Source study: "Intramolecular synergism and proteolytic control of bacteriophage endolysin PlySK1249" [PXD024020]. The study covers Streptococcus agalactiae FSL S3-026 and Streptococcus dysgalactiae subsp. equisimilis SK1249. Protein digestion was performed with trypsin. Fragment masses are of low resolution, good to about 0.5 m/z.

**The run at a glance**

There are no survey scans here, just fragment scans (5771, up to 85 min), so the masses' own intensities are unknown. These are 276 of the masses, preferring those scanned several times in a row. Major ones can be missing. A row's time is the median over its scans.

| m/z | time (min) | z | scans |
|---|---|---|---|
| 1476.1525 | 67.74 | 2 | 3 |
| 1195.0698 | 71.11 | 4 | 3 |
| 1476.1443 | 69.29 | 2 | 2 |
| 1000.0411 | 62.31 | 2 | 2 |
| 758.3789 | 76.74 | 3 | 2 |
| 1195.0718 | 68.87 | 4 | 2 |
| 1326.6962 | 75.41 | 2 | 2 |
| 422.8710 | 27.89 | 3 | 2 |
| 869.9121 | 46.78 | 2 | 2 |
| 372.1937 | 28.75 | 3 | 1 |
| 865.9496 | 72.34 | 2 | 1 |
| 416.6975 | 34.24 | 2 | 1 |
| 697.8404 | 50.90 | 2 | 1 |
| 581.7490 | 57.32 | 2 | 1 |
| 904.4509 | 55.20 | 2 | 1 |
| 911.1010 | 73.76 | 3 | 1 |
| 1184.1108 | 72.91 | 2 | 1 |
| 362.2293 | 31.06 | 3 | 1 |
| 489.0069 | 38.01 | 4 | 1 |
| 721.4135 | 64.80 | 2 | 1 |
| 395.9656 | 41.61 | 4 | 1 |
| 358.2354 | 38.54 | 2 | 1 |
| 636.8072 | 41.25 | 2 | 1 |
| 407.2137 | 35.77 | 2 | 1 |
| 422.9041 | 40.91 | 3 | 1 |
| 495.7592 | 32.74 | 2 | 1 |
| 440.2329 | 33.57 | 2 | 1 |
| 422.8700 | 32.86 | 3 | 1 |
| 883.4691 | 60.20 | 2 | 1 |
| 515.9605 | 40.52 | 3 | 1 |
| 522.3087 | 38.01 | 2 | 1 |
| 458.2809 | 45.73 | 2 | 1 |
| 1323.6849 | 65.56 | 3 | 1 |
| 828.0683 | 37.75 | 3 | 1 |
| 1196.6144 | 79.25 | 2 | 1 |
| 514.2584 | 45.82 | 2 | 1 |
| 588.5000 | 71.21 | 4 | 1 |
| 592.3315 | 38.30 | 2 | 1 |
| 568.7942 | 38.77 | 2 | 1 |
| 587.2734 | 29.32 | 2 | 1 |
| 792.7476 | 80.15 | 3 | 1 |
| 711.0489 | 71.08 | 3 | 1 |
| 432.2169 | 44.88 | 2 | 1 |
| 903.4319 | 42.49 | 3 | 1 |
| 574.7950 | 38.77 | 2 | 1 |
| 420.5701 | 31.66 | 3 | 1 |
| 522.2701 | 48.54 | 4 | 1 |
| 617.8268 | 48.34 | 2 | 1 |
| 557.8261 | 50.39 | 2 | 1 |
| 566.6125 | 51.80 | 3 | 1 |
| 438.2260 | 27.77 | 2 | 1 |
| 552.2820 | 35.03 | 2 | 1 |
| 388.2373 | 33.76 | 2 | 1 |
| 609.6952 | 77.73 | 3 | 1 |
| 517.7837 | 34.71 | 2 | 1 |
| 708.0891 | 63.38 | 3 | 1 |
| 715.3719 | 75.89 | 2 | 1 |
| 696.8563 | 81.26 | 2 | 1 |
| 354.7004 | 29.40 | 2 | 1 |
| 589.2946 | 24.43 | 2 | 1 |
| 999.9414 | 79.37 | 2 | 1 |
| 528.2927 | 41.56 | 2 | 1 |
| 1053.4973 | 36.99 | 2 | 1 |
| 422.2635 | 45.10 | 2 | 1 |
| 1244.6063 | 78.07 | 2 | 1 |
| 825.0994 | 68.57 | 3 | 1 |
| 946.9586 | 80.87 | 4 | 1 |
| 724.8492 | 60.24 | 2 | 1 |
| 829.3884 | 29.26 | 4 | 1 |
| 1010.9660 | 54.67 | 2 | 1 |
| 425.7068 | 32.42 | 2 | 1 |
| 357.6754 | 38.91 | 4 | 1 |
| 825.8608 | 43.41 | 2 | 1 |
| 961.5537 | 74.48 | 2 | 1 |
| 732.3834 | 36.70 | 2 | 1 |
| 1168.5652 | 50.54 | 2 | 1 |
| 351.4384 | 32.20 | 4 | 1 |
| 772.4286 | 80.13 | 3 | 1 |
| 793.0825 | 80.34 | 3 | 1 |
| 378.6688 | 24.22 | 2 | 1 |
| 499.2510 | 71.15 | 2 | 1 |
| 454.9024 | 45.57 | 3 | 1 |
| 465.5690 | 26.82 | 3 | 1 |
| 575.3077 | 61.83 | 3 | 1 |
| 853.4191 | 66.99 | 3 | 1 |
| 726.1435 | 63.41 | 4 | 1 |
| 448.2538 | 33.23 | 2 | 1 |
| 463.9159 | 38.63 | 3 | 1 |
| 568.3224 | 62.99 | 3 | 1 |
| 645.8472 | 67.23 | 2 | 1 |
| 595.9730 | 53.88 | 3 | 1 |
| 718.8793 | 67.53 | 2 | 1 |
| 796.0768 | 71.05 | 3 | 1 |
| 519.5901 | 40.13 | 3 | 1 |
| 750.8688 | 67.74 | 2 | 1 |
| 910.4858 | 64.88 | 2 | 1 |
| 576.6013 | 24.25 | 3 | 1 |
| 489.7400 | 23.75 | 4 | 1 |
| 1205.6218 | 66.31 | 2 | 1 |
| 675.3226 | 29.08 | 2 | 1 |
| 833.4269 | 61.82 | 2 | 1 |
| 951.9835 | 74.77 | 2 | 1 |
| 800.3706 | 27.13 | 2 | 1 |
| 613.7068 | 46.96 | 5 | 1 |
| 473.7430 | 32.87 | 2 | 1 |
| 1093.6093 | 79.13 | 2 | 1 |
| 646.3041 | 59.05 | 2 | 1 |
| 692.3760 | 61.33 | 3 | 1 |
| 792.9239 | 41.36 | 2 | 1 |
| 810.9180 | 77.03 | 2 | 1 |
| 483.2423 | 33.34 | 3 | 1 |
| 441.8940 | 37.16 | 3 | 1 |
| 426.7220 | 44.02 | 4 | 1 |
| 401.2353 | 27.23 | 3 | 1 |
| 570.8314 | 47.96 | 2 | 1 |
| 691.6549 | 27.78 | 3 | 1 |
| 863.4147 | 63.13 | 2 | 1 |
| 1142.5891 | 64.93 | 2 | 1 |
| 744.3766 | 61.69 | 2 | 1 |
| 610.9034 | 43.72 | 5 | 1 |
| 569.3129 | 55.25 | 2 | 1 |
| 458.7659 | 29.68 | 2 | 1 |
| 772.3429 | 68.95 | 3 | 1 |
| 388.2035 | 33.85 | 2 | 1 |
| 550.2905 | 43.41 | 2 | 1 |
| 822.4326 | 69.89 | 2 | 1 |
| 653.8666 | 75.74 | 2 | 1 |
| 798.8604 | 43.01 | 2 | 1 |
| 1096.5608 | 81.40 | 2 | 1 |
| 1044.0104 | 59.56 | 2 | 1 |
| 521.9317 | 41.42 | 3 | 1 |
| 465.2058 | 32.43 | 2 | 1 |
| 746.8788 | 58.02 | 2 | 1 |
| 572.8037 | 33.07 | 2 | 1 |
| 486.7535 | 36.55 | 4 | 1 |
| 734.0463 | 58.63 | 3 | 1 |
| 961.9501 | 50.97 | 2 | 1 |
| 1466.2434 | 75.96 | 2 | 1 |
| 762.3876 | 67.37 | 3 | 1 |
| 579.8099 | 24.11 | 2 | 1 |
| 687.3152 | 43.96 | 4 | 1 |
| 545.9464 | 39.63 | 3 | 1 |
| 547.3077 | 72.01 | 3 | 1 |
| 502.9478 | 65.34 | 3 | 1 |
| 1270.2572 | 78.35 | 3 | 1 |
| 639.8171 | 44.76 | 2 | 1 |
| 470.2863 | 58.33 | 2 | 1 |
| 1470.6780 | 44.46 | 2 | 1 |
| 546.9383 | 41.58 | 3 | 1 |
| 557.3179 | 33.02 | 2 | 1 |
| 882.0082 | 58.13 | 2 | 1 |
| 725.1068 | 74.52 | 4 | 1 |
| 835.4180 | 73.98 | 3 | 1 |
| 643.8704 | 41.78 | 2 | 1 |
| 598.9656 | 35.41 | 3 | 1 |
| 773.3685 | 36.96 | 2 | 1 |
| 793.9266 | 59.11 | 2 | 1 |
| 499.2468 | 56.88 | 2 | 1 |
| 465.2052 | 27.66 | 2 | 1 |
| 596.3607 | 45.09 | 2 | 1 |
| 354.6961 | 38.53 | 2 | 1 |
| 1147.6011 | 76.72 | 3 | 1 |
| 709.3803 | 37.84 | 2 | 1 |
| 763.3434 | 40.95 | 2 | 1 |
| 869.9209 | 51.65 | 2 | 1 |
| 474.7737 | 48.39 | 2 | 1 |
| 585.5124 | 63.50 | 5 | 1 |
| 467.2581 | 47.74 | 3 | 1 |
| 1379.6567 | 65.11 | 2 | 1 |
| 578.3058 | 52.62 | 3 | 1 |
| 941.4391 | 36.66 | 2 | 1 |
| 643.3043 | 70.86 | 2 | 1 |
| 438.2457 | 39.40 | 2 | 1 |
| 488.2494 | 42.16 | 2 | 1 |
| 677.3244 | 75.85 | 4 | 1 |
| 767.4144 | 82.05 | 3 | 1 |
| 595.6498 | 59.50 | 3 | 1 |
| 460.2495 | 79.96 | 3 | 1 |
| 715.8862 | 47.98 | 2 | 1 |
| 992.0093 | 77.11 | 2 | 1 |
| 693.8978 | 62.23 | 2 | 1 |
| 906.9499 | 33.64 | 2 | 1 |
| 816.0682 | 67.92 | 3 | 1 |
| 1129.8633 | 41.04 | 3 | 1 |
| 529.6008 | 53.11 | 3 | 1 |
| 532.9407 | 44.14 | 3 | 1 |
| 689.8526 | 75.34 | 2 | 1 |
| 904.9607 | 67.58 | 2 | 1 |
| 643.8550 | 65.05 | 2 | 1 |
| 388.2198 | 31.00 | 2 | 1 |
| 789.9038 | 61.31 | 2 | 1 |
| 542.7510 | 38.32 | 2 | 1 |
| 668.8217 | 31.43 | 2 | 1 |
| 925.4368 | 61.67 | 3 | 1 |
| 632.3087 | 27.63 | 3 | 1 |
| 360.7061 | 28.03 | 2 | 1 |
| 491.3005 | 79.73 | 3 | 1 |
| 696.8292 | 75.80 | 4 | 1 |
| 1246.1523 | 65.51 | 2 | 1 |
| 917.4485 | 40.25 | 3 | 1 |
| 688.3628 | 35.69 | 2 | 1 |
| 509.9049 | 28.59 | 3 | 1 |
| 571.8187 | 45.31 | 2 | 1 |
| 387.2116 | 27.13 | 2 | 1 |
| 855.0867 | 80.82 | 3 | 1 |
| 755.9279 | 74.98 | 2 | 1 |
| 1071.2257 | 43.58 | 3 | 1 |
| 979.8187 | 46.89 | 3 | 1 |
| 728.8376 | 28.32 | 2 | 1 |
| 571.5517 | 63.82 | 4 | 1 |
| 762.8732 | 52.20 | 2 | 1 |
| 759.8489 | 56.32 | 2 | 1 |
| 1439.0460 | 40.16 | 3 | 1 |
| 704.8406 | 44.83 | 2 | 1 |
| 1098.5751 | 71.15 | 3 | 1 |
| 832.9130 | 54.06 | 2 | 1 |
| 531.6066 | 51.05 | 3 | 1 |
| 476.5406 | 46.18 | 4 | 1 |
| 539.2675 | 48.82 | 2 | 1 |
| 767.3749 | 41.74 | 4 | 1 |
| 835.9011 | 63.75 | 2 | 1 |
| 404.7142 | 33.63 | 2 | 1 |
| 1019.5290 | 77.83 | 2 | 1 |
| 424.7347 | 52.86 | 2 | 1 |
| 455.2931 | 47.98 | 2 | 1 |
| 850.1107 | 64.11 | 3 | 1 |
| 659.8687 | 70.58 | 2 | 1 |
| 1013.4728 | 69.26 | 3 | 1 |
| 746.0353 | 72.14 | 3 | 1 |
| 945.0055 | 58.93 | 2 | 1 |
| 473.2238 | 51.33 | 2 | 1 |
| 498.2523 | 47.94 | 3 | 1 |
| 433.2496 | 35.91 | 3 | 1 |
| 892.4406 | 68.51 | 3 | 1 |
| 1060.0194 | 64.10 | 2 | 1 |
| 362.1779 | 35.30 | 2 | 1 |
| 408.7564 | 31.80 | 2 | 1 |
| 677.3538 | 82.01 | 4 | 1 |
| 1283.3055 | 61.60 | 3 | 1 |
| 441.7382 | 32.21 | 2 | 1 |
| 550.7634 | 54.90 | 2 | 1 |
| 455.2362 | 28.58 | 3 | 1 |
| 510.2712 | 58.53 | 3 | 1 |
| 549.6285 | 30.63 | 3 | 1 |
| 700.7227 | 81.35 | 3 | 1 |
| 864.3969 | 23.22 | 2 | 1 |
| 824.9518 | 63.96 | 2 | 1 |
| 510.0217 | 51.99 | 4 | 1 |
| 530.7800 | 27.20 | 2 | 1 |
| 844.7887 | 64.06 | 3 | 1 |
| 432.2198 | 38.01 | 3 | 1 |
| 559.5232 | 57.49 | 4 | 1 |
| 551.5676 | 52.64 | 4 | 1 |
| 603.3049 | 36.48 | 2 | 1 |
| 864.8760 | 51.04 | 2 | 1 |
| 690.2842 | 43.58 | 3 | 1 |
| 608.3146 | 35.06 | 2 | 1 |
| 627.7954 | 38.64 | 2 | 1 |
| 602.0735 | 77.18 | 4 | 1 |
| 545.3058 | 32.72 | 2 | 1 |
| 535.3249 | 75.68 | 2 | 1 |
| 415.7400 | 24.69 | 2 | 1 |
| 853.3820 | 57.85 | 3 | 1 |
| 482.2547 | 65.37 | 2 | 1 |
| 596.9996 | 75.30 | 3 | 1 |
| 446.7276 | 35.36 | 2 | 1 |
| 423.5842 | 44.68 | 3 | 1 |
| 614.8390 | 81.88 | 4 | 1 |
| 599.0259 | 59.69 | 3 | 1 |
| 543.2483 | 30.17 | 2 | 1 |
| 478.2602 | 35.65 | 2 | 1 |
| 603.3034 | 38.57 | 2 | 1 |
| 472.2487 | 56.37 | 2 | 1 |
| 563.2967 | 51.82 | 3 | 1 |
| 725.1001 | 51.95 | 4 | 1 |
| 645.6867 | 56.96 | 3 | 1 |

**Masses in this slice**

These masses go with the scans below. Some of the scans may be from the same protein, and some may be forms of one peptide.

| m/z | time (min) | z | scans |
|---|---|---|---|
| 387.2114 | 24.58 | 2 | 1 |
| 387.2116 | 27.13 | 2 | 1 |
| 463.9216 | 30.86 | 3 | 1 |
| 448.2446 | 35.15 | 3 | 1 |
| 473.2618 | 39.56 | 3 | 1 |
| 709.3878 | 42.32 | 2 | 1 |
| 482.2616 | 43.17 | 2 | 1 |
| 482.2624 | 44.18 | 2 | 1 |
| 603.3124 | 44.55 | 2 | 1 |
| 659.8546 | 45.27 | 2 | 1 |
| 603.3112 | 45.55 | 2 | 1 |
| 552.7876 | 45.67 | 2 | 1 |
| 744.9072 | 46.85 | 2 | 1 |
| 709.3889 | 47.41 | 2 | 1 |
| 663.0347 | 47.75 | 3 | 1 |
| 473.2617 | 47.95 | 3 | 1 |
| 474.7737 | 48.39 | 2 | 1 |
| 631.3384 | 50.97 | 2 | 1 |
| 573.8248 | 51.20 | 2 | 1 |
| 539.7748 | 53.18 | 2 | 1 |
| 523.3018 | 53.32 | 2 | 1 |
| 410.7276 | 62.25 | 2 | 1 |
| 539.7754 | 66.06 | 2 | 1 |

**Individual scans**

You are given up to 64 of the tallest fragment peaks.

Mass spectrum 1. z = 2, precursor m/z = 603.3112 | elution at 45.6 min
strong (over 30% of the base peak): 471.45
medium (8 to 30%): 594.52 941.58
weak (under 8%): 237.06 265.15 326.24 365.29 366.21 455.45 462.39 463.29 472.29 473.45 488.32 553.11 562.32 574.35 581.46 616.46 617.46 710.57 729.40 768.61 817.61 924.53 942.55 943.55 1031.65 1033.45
Marked peaks:
mz,ion
488.32,y4
729.40,y6 +LK
941.58,y8 +PD
471.45,y8++
553.11,y9++ +Y
265.15,b2 +TY
1031.65,b9
237.06,a2
594.52,parent-H2O++
942.55,y8 M+1
Assignment: TYPDLKPTDR
How sure: 99%

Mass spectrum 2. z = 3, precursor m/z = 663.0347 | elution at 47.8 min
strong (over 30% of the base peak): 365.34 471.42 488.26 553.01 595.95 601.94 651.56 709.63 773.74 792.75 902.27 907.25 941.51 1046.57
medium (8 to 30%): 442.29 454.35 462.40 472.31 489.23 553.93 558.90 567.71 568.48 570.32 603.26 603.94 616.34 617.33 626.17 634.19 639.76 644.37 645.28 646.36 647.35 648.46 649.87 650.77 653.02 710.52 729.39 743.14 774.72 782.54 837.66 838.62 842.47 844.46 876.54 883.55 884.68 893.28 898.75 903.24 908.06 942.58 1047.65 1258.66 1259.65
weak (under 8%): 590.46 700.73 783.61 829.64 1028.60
Relative to scan 1, this peptide measures about 781.47 Da heavier. Recurring here: that scan's y4, y6, y8, y8++ and y9++. Shifted by that mass: scan 1's b2 to 1046.57 (b9 here).
Marked peaks:
mz,ion
488.26,y4
616.34,y5 +K
729.39,y6 +L
365.34,y6++
844.46,y7 +D
941.51,y8 +P
471.42,y8++
553.01,y9++ +Y
603.26,y10++ +T
709.63,y12++ +VL
773.74,y13++ +K
837.66,y14++ +Q
558.90,y14+++
902.27,y15++ +E
601.94,y15+++
570.32,b5
782.54,b7 +VL
883.55,b8 +T
1046.57,b9 +Y
1258.66,b11 +PD
907.25,b16++
462.40,y8-H2O++
1028.60,b9-H2O
442.29,b4 or b8++
489.23,y4 M+1
783.61,b7 M+1
884.68,b8 M+1
942.58,y8 M+1
1047.65,b9 M+1
1259.65,b11 M+1
Assignment: ALEQKVLTYPDLKPTDR
How sure: 99%

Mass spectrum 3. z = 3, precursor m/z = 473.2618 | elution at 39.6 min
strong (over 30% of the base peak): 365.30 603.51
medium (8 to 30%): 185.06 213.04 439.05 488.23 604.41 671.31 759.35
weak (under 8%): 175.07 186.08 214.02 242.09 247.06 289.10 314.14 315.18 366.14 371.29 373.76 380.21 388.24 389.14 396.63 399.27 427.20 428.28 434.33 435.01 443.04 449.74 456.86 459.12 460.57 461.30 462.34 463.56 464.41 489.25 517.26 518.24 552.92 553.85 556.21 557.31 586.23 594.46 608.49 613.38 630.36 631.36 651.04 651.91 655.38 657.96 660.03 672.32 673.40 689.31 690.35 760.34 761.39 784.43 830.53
Compared with scan 2, the neutral mass is about 569.32 Da lighter. Recurring here: that scan's y4, y6++, y9++ and y10++. Shifted by that mass: scan 2's b7 to 213.04 (b2 here), b8 to 314.14 (b3 here), b11 to 689.31 (b6 here).
Marked peaks:
mz,ion
488.23,y4
365.30,y6++ +LK
552.92,y9++ +YPD
603.51,y10++ +T
660.03,y11++ +L
213.04,b2 +VL
314.14,b3 +T
689.31,b6 +YPD
459.12,b4-H2O
671.31,b6-H2O
185.06,a2
489.25,y4 M+1
672.32,b6-H2O M+1
690.35,b6 M+1
Assignment: VLTYPDLKPTDR
How sure: 99%

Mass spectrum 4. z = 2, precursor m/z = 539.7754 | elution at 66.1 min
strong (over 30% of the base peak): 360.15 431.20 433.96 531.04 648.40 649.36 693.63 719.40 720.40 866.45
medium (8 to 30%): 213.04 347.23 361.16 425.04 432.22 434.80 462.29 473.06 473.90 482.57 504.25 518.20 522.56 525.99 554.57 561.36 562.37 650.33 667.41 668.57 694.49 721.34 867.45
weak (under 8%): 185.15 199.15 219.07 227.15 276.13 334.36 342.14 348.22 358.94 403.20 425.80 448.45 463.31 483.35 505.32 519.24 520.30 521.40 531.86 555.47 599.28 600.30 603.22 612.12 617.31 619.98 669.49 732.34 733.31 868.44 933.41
Marked peaks:
mz,ion
347.23,y3 +SIK
462.29,y4 +D
561.36,y5 +V
648.40,y6 +S
719.40,y7 +A
866.45,y8 +F
433.96,y8++
482.57,y9++ +P
213.04,b2 +DP
360.15,b3 +F
431.20,b4 +A
518.20,b5 +S
617.31,b6 +V
732.34,b7 +D
342.14,b3-H2O
599.28,b6-H2O
185.15,a2
403.20,a4
531.04,parent-H2O++
361.16,b3 M+1
432.22,b4 M+1
562.37,y5 M+1
Assignment: DPFASVDSIK
How sure: 99%

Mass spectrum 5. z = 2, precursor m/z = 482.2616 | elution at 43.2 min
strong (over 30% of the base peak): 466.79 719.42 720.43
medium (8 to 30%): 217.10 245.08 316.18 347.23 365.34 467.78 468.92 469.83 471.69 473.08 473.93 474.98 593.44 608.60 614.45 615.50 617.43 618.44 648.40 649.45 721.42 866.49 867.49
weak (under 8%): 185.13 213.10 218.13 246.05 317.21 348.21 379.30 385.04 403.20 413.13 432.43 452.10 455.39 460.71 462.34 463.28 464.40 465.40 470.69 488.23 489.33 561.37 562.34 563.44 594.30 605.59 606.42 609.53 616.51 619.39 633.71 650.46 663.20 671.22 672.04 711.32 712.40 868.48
Against scan 4, the neutral mass is about 115.03 Da lighter. Shared peaks include scan 4's y3, y4, y5, y6, y7 and y8. Moved by the same mass: scan 4's b3 to 245.08 (b2 here), b4 to 316.18 (b3 here), b5 to 403.20 (b4 here), b7 to 617.43 (b6 here).
Marked peaks:
mz,ion
347.23,y3 +SIK
462.34,y4 +D
561.37,y5 +V
648.40,y6 +S
719.42,y7 +A
866.49,y8 +F
245.08,b2 +PF
316.18,b3 +A
403.20,b4 +S
617.43,b6 +VD
217.10,a2
473.08,parent-H2O++
618.44,b6 M+1
649.45,y6 M+1
720.43,y7 M+1
867.49,y8 M+1
Assignment: PFASVDSIK
How sure: 99%

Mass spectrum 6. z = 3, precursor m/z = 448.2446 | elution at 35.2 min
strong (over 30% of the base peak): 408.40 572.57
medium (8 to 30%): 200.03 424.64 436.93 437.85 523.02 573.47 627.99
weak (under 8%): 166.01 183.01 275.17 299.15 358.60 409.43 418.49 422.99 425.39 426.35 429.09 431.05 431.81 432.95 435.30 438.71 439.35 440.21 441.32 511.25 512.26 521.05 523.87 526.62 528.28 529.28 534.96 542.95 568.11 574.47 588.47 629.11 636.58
Marked peaks:
mz,ion
275.17,y2 +QK
408.40,y7++
523.02,y9++ +ND
572.57,y10++ +V
636.58,y11++ +Q
424.64,y11+++
200.03,b2 +AQ
299.15,b3 +V
528.28,b5 +ND
534.96,b10++
183.01,b2-NH3
511.25,b5-NH3
512.26,b5-NH3 M+1
529.28,b5 M+1
Assignment: AQVNDVKALEQK
How sure: 90%

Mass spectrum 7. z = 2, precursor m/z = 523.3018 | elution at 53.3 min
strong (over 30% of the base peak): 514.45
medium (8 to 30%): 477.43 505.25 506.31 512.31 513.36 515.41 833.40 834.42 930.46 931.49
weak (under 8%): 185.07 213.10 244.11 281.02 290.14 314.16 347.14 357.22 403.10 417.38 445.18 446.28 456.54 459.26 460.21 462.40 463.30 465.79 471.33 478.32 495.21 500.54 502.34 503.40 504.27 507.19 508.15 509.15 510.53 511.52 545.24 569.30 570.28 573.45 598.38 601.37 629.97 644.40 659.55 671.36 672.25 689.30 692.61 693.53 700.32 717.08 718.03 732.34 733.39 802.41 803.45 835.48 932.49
Relative to scan 3, this peptide measures about 372.17 Da lighter. Shared peaks include scan 3's b2, b3 and b6.
Marked peaks:
mz,ion
244.11,y2 +KP
357.22,y3 +L
569.30,y5 +PD
732.34,y6 +Y
833.40,y7 +T
213.10,b2 +VL
314.16,b3 +T
477.43,b4 +Y
689.30,b6 +PD
802.41,b7 +L
930.46,b8 +K
459.26,b4-H2O
671.36,b6-H2O
185.07,a2
514.45,parent-H2O++
478.32,b4 M+1
570.28,y5 M+1
733.39,y6 M+1
803.45,b7 M+1
834.42,y7 M+1
931.49,b8 M+1
Assignment: VLTYPDLKP
How sure: 99%

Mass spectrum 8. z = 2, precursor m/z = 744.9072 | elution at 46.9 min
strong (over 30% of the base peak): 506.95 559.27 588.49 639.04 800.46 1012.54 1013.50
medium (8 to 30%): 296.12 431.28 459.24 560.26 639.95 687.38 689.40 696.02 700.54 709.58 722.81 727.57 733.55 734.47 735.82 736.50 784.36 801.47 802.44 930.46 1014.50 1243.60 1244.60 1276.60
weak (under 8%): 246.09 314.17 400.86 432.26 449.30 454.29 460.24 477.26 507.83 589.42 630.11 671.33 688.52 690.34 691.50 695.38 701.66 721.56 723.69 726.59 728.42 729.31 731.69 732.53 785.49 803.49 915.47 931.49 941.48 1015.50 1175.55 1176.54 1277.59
Against scan 3, the neutral mass is about 71.04 Da heavier. Recurring here: that scan's b3 and b6. Moved by the same mass, divided by the ion's charge: that scan's y4 to 559.27 (y5 here), y6++ to 400.86 (y7++ here), y9++ to 588.49 (y10++ here), y10++ to 639.04 (y11++ here), y11++ to 695.38 (y12++ here).
Marked peaks:
mz,ion
246.09,y2 +RA
559.27,y5 +PTD
687.38,y6 +K
800.46,y7 +L
400.86,y7++
915.47,y8 +D
1012.54,y9 +P
506.95,y9++
1175.55,y10 +Y
588.49,y10++
1276.60,y11 +T
639.04,y11++
695.38,y12++ +L
314.17,b3 +VLT
477.26,b4 +Y
689.40,b6 +PD
802.44,b7 +L
930.46,b8 +K
1243.60,b11 +PTD
700.54,b12++ +R
296.12,b3-H2O
459.24,b4-H2O
671.33,b6-H2O
784.36,b7-H2O
449.30,a4
735.82,parent-H2O++
560.26,y5 M+1
688.52,y6 M+1
690.34,b6 M+1
785.49,b7-H2O M+1
801.47,y7 M+1
803.49,b7 M+1
931.49,b8 M+1
1013.50,y9 M+1
1176.54,y10 M+1
1244.60,b11 M+1
1277.59,y11 M+1
Assignment: VLTYPDLKPTDRA
How sure: 99%

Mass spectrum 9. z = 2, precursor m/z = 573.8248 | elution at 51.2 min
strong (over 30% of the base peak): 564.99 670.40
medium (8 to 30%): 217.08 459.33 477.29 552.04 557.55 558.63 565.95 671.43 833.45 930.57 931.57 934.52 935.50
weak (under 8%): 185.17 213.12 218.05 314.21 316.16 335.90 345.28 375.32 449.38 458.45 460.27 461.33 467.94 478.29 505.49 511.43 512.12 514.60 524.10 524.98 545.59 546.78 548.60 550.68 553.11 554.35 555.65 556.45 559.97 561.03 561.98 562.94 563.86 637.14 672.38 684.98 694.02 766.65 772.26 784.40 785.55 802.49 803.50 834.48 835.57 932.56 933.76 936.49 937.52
Relative to scan 7, this peptide measures about 101.05 Da heavier. Recurring here: scan 7's b2, b3, b4, b7 and b8. Shifted by that mass: scan 7's y2 to 345.28 (y3 here), y3 to 458.45 (y4 here), y5 to 670.40 (y6 here), y6 to 833.45 (y7 here), y7 to 934.52 (y8 here).
Marked peaks:
mz,ion
217.08,y2 +PT
345.28,y3 +K
458.45,y4 +L
670.40,y6 +PD
833.45,y7 +Y
934.52,y8 +T
467.94,y8++
213.12,b2 +VL
314.21,b3 +T
477.29,b4 +Y
802.49,b7 +PDL
930.57,b8 +K
459.33,b4-H2O
784.40,b7-H2O
185.17,a2
449.38,a4
564.99,parent-H2O++
478.29,b4 M+1
671.43,y6 M+1
785.55,b7-H2O M+1
803.50,b7 M+1
834.48,y7 M+1
931.57,b8 M+1
935.50,y8 M+1
Assignment: VLTYPDLKPT
How sure: 99%

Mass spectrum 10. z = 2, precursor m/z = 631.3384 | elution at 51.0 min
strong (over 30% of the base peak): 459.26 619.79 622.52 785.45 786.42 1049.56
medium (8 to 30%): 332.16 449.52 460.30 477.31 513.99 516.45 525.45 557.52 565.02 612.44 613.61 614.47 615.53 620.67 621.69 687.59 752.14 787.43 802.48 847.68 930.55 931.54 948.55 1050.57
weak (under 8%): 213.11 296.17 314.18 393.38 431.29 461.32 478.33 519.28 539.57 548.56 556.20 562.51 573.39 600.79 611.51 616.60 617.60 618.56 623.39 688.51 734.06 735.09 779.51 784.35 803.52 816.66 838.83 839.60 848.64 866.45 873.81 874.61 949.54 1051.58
Against scan 9, the neutral mass is about 115.03 Da heavier. Shared peaks include scan 9's b2, b4, b7 and b8. Shifted by that mass: scan 9's y2 to 332.16 (y3 here), y3 to 460.30 (y4 here), y4 to 573.39 (y5 here), y6 to 785.45 (y7 here), y7 to 948.55 (y8 here).
Marked peaks:
mz,ion
332.16,y3 +PTD
460.30,y4 +K
573.39,y5 +L
785.45,y7 +PD
393.38,y7++
948.55,y8 +Y
1049.56,y9 +T
525.45,y9++
213.11,b2 +VL
477.31,b4 +TY
802.48,b7 +PDL
930.55,b8 +K
565.02,b10++ +PT
516.45,y9-H2O++
296.17,b3-H2O
459.26,b4-H2O
622.52,parent-H2O++
461.32,y4 M+1
478.33,b4 M+1
786.42,y7 M+1
803.52,b7 M+1
931.54,b8 M+1
949.54,y8 M+1
1050.57,y9 M+1
Assignment: VLTYPDLKPTD
How sure: 99%

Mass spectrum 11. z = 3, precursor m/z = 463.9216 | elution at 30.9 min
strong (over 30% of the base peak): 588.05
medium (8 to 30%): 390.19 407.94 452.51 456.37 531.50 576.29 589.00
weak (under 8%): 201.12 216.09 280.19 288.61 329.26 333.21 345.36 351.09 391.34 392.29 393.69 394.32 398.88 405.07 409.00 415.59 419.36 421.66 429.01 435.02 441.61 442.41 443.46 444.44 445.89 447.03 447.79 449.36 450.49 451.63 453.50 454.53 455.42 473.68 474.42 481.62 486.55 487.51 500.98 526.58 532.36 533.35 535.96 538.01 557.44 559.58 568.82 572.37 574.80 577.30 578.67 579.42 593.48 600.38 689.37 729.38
Marked peaks:
mz,ion
390.19,y3 +NTR
576.29,y4 +W
689.37,y5 +I
531.50,y8++ +DKE
588.05,y9++ +L
216.09,b2 +SK
329.26,b3 +L
572.37,b5 +DK
407.94,b7++ +EI
391.34,y3 M+1
577.30,y4 M+1
Assignment: SKLDKEIWNTR
How sure: 99%

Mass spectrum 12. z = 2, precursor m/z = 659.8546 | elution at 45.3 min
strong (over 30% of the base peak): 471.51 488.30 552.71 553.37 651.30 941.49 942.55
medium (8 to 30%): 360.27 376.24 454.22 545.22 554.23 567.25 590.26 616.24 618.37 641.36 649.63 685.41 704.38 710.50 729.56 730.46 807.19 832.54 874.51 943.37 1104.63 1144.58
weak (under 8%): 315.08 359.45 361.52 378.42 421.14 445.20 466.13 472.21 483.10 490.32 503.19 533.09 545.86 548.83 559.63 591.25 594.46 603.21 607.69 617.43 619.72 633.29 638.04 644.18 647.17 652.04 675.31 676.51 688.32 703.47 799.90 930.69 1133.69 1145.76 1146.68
Against scan 3, this peptide measures about 99.07 Da lighter. Recurring here: that scan's y4 and y9++. Shifted by that mass: scan 3's b6 to 590.26 (b5 here).
Marked peaks:
mz,ion
488.30,y4
616.24,y5 +K
729.56,y6 +L
941.49,y8 +PD
471.51,y8++
1104.63,y9 +Y
552.71,y9++
590.26,b5
703.47,b6 +L
1144.58,b10
360.27,b3-H2O
685.41,b6-H2O
675.31,a6
651.30,parent-H2O++
1145.76,b10 M+1
Assignment: LTYPDLKPTDR
How sure: 99%

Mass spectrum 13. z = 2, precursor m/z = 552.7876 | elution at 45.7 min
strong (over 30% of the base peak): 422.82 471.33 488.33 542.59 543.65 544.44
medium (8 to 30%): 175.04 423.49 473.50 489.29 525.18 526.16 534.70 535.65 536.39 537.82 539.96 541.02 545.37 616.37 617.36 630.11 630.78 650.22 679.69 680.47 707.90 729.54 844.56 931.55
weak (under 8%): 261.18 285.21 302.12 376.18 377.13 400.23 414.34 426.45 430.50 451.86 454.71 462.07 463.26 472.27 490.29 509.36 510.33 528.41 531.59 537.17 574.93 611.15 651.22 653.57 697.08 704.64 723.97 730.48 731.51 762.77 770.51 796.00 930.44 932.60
Relative to scan 1, the neutral mass is about 101.05 Da lighter. Recurring here: scan 1's y4 and y6. Moved by the same mass: scan 1's b9 to 930.44 (b8 here).
Marked peaks:
mz,ion
175.04,y1 +R
488.33,y4 +PTD
616.37,y5 +K
729.54,y6 +L
844.56,y7 +D
422.82,y7++
261.18,b2 +YP
376.18,b3 +D
489.29,b4 +L
617.36,b5 +K
930.44,b8 +PTD
543.65,parent-H2O++
490.29,b4 M+1
Assignment: YPDLKPTDR
How sure: 99%

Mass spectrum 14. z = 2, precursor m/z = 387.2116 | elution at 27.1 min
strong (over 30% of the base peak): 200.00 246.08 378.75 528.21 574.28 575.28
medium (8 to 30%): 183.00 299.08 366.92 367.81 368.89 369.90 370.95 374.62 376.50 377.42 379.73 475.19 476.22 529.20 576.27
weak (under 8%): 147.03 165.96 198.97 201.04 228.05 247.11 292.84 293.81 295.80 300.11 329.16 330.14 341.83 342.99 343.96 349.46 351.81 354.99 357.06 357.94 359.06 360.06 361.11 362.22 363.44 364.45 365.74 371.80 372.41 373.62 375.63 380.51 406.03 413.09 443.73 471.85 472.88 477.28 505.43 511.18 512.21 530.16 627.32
Compared with scan 6, this peptide measures about 569.30 Da lighter. The peaks in common include scan 6's b2, b3 and b5.
Marked peaks:
mz,ion
147.03,y1 +K
246.08,y2 +V
361.11,y3 +D
475.19,y4 +N
574.28,y5 +V
200.00,b2 +AQ
299.08,b3 +V
413.09,b4 +N
528.21,b5 +D
627.32,b6 +V
183.00,b2-NH3
511.18,b5-NH3
512.21,b5-NH3 M+1
Assignment: AQVNDVK
How sure: 99%

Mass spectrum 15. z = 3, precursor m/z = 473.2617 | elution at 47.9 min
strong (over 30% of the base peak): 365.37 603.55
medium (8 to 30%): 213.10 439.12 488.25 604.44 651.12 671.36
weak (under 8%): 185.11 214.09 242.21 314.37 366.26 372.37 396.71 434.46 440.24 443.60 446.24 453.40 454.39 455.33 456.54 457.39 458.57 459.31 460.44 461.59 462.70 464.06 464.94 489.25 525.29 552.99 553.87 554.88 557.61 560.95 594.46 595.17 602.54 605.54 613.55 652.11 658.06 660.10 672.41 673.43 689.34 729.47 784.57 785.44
Same precursor as scan 3, but 8 min later. Recurring here: that scan's b2, b3, b6, y4, y6++, y9++, y10++ and y11++.
Marked peaks:
mz,ion
488.25,y4
365.37,y6++ +LK
552.99,y9++ +YPD
603.55,y10++ +T
660.10,y11++ +L
213.10,b2 +VL
314.37,b3 +T
689.34,b6 +YPD
651.12,y11-H2O++
459.31,b4-H2O
671.36,b6-H2O
185.11,a2
489.25,y4 M+1
672.41,b6-H2O M+1
Assignment: VLTYPDLKPTDR
How sure: 90%

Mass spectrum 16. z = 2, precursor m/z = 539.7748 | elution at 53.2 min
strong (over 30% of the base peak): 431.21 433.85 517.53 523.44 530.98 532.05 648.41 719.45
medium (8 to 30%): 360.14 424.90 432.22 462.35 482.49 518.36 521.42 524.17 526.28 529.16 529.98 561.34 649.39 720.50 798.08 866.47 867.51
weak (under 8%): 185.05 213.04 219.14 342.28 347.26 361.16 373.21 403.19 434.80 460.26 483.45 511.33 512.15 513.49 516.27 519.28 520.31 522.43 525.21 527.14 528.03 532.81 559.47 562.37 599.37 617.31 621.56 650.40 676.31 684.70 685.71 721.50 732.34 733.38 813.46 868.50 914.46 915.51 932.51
Same precursor as scan 4, but 13 min earlier. Shared peaks include scan 4's y3, y4, y5, y6, y7, y8, y8++ and y9++.
Marked peaks:
mz,ion
347.26,y3 +SIK
462.35,y4 +D
561.34,y5 +V
648.41,y6 +S
719.45,y7 +A
866.47,y8 +F
433.85,y8++
482.49,y9++ +P
213.04,b2 +DP
360.14,b3 +F
431.21,b4 +A
617.31,b6 +SV
732.34,b7 +D
932.51,b9 +SI
424.90,y8-H2O++
342.28,b3-H2O
599.37,b6-H2O
914.46,b9-H2O
185.05,a2
403.19,a4
530.98,parent-H2O++
361.16,b3 M+1
432.22,b4 M+1
562.37,y5 M+1
649.39,y6 M+1
720.50,y7 M+1
733.38,b7 M+1
867.51,y8 M+1
915.51,b9-H2O M+1
Assignment: DPFASVDSIK
How sure: 99%

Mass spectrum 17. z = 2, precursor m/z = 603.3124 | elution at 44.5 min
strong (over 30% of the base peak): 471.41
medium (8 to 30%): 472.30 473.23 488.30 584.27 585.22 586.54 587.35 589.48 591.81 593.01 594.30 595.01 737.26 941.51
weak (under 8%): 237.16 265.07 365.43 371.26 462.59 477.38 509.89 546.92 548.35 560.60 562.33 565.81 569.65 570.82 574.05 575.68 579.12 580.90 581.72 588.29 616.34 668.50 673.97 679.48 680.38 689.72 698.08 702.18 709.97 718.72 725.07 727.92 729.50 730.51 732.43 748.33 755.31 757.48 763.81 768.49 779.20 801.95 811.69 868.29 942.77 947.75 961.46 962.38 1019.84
Marked peaks: nothing assigned
Assignment: no reliable match

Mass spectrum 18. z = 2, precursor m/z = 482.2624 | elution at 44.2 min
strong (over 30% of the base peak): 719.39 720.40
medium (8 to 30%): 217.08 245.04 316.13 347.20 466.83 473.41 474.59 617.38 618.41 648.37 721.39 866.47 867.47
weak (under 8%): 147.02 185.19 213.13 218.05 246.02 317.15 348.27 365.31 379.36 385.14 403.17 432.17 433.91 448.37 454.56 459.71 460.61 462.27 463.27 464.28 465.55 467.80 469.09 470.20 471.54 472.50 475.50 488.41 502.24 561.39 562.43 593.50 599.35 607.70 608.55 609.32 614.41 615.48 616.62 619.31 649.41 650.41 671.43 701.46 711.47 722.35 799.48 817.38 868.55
Same precursor as scan 5. Shared peaks include scan 5's b4, b6, y3, y4, y5, y6, y7 and y8.
Marked peaks:
mz,ion
347.20,y3 +SIK
462.27,y4 +D
561.39,y5 +V
648.37,y6 +S
719.39,y7 +A
866.47,y8 +F
245.04,b2 +PF
316.13,b3 +A
403.17,b4 +S
502.24,b5 +V
617.38,b6 +D
817.38,b8 +SI
799.48,b8-H2O
217.08,a2
473.41,parent-H2O++
463.27,y4 M+1
562.43,y5 M+1
618.41,b6 M+1
649.41,y6 M+1
720.40,y7 M+1
867.47,y8 M+1
Assignment: PFASVDSIK
How sure: 99%

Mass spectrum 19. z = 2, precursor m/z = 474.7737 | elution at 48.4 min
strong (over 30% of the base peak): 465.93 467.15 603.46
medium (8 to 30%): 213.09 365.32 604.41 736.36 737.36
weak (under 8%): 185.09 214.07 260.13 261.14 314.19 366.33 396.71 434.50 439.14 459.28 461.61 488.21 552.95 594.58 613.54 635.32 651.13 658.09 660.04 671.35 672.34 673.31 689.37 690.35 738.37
Marked peaks:
mz,ion
260.13,y2 +LK
635.32,y5 +YPD
736.36,y6 +T
213.09,b2 +VL
314.19,b3 +T
689.37,b6 +YPD
459.28,b4-H2O
671.35,b6-H2O
185.09,a2
465.93,parent-H2O++
690.35,b6 M+1
737.36,y6 M+1
Assignment: VLTYPDLK
How sure: 45%

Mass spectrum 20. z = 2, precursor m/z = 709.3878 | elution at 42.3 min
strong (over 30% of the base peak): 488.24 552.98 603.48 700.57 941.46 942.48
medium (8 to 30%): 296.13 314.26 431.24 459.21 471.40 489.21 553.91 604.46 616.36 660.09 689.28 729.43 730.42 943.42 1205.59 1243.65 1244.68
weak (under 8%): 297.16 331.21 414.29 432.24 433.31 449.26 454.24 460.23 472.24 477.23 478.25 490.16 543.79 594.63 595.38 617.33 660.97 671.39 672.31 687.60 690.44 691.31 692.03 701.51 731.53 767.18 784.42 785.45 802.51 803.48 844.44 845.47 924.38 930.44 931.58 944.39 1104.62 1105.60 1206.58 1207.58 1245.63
Same neutral mass as scan 15, in a different charge state, but 6 min earlier. Recurring here: scan 15's b3, b6, y4, y9++, y10++ and y11++.
Marked peaks:
mz,ion
488.24,y4
616.36,y5 +K
729.43,y6 +L
844.44,y7 +D
941.46,y8 +P
471.40,y8++
1104.62,y9 +Y
552.98,y9++
1205.59,y10 +T
603.48,y10++
660.09,y11++ +L
314.26,b3 +VLT
477.23,b4 +Y
689.28,b6 +PD
802.51,b7 +L
930.44,b8 +K
1243.65,b11 +PTD
924.38,y8-NH3
296.13,b3-H2O
459.21,b4-H2O
671.39,b6-H2O
784.42,b7-H2O
449.26,a4
700.57,parent-H2O++
478.25,b4 M+1
489.21,y4 M+1
617.33,y5 M+1
690.44,b6 M+1
730.42,y6 M+1
785.45,b7-H2O M+1
803.48,b7 M+1
931.58,b8 M+1
942.48,y8 M+1
1105.60,y9 M+1
1206.58,y10 M+1
1244.68,b11 M+1
Assignment: VLTYPDLKPTDR
How sure: 99%

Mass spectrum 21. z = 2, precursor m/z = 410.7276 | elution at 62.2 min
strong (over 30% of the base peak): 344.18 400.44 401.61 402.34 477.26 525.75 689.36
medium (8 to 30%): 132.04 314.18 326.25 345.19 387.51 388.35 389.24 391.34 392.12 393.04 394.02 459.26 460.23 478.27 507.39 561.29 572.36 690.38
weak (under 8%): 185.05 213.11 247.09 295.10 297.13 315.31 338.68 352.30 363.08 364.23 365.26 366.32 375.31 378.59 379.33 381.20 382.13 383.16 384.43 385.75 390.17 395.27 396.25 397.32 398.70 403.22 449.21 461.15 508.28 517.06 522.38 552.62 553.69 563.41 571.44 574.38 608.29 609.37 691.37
Compared with scan 7, the neutral mass is about 225.15 Da lighter. The peaks in common include that scan's b2, b3, b4 and b6. Moved by the same mass: scan 7's y3 to 132.04 (y1 here), y5 to 344.18 (y3 here), y6 to 507.39 (y4 here), y7 to 608.29 (y5 here).
Marked peaks:
mz,ion
132.04,y1 +L
247.09,y2 +D
344.18,y3 +P
507.39,y4 +Y
608.29,y5 +T
213.11,b2 +VL
314.18,b3 +T
477.26,b4 +Y
574.38,b5 +P
689.36,b6 +D
326.25,y3-H2O
459.26,b4-H2O
401.61,parent-H2O++
460.23,b4-H2O M+1
478.27,b4 M+1
508.28,y4 M+1
609.37,y5 M+1
690.38,b6 M+1
Assignment: VLTYPDL
How sure: 98%

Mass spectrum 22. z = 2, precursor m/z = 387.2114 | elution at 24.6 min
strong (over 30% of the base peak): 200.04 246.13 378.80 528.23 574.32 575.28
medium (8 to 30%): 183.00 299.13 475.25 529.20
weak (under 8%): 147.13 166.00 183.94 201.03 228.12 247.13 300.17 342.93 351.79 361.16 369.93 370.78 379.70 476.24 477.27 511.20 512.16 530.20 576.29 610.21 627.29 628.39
Same precursor as scan 14, but 3 min earlier. The peaks in common include scan 14's b3, b5, b6, y1, y2, y3, y4 and y5.
Marked peaks:
mz,ion
147.13,y1 +K
246.13,y2 +V
361.16,y3 +D
475.25,y4 +N
574.32,y5 +V
351.79,y6++ +Q
200.04,b2 +AQ
299.13,b3 +V
528.23,b5 +ND
627.29,b6 +V
183.00,b2-NH3
511.20,b5-NH3
476.24,y4 M+1
512.16,b5-NH3 M+1
529.20,b5 M+1
575.28,y5 M+1
628.39,b6 M+1
Assignment: AQVNDVK
How sure: 99%

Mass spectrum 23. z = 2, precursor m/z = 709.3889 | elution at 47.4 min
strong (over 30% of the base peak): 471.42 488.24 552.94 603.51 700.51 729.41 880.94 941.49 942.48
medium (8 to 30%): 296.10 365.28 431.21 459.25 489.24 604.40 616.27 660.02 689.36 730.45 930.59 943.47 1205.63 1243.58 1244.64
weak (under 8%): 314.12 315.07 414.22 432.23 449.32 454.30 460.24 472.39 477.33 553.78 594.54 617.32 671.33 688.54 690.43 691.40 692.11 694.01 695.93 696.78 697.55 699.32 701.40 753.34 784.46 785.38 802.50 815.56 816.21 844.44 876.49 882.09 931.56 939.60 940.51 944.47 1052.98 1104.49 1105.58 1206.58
The same neutral mass as scan 15, at another charge. Shared peaks include scan 15's b3, b6, y4, y6++, y9++, y10++ and y11++.
Marked peaks:
mz,ion
488.24,y4
616.27,y5 +K
729.41,y6 +L
365.28,y6++
844.44,y7 +D
941.49,y8 +P
471.42,y8++
1104.49,y9 +Y
552.94,y9++
1205.63,y10 +T
603.51,y10++
660.02,y11++ +L
314.12,b3 +VLT
477.33,b4 +Y
689.36,b6 +PD
802.50,b7 +L
930.59,b8 +K
1243.58,b11 +PTD
296.10,b3-H2O
459.25,b4-H2O
671.33,b6-H2O
784.46,b7-H2O
449.32,a4
700.51,parent-H2O++
489.24,y4 M+1
617.32,y5 M+1
690.43,b6 M+1
730.45,y6 M+1
785.38,b7-H2O M+1
931.56,b8 M+1
942.48,y8 M+1
1105.58,y9 M+1
1206.58,y10 M+1
1244.64,b11 M+1
Assignment: VLTYPDLKPTDR
How sure: 99%

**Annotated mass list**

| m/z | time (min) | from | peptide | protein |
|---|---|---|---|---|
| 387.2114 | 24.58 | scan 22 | AQVNDVK | Protein B (P09879) |
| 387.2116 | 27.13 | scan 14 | AQVNDVK | Protein B (P09879) |
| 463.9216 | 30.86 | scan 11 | SKLDKEIWNTR | Protein B (P09879) |
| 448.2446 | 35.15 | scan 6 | AQVNDVKALEQK | Protein B (P09879) |
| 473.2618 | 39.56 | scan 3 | VLTYPDLKPTDR | Protein B (P09879) |
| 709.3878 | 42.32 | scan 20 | VLTYPDLKPTDR | Protein B (P09879) |
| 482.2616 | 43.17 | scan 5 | PFASVDSIK | Protein B (P09879) |
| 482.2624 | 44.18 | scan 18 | PFASVDSIK | Protein B (P09879) |
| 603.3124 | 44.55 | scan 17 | unassigned | - |
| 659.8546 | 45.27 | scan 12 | LTYPDLKPTDR | Protein B (P09879) |
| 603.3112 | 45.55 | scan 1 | TYPDLKPTDR | Protein B (P09879) |
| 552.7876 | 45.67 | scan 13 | YPDLKPTDR | Protein B (P09879) |
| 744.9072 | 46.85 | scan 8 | VLTYPDLKPTDRA | Protein B (P09879) |
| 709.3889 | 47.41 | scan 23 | VLTYPDLKPTDR | Protein B (P09879) |
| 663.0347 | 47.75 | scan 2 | ALEQKVLTYPDLKPTDR | Protein B (P09879) |
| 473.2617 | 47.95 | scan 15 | VLTYPDLKPTDR | Protein B (P09879) |
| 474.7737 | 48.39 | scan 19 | VLTYPDLK (only a guess) | Protein B (P09879), if the peptide is right |
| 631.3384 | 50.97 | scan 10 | VLTYPDLKPTD | Protein B (P09879) |
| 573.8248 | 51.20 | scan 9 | VLTYPDLKPT | Protein B (P09879) |
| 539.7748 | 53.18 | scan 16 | DPFASVDSIK | Protein B (P09879) |
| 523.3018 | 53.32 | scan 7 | VLTYPDLKP | Protein B (P09879) |
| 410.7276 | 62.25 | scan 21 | VLTYPDL | Protein B (P09879) |
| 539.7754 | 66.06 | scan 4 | DPFASVDSIK | Protein B (P09879) |

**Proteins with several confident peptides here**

- Scans 1, 2, 3, 4, 5, 6, 7, 8, 9, 10, 11, 12, 13, 14, 15, 16, 18, 20, 21, 22 and 23: 15 peptides of Protein B (P09879). These scans cover residues 120-154 and 160-170 of its 226 residues. Scan 19 may belong here too.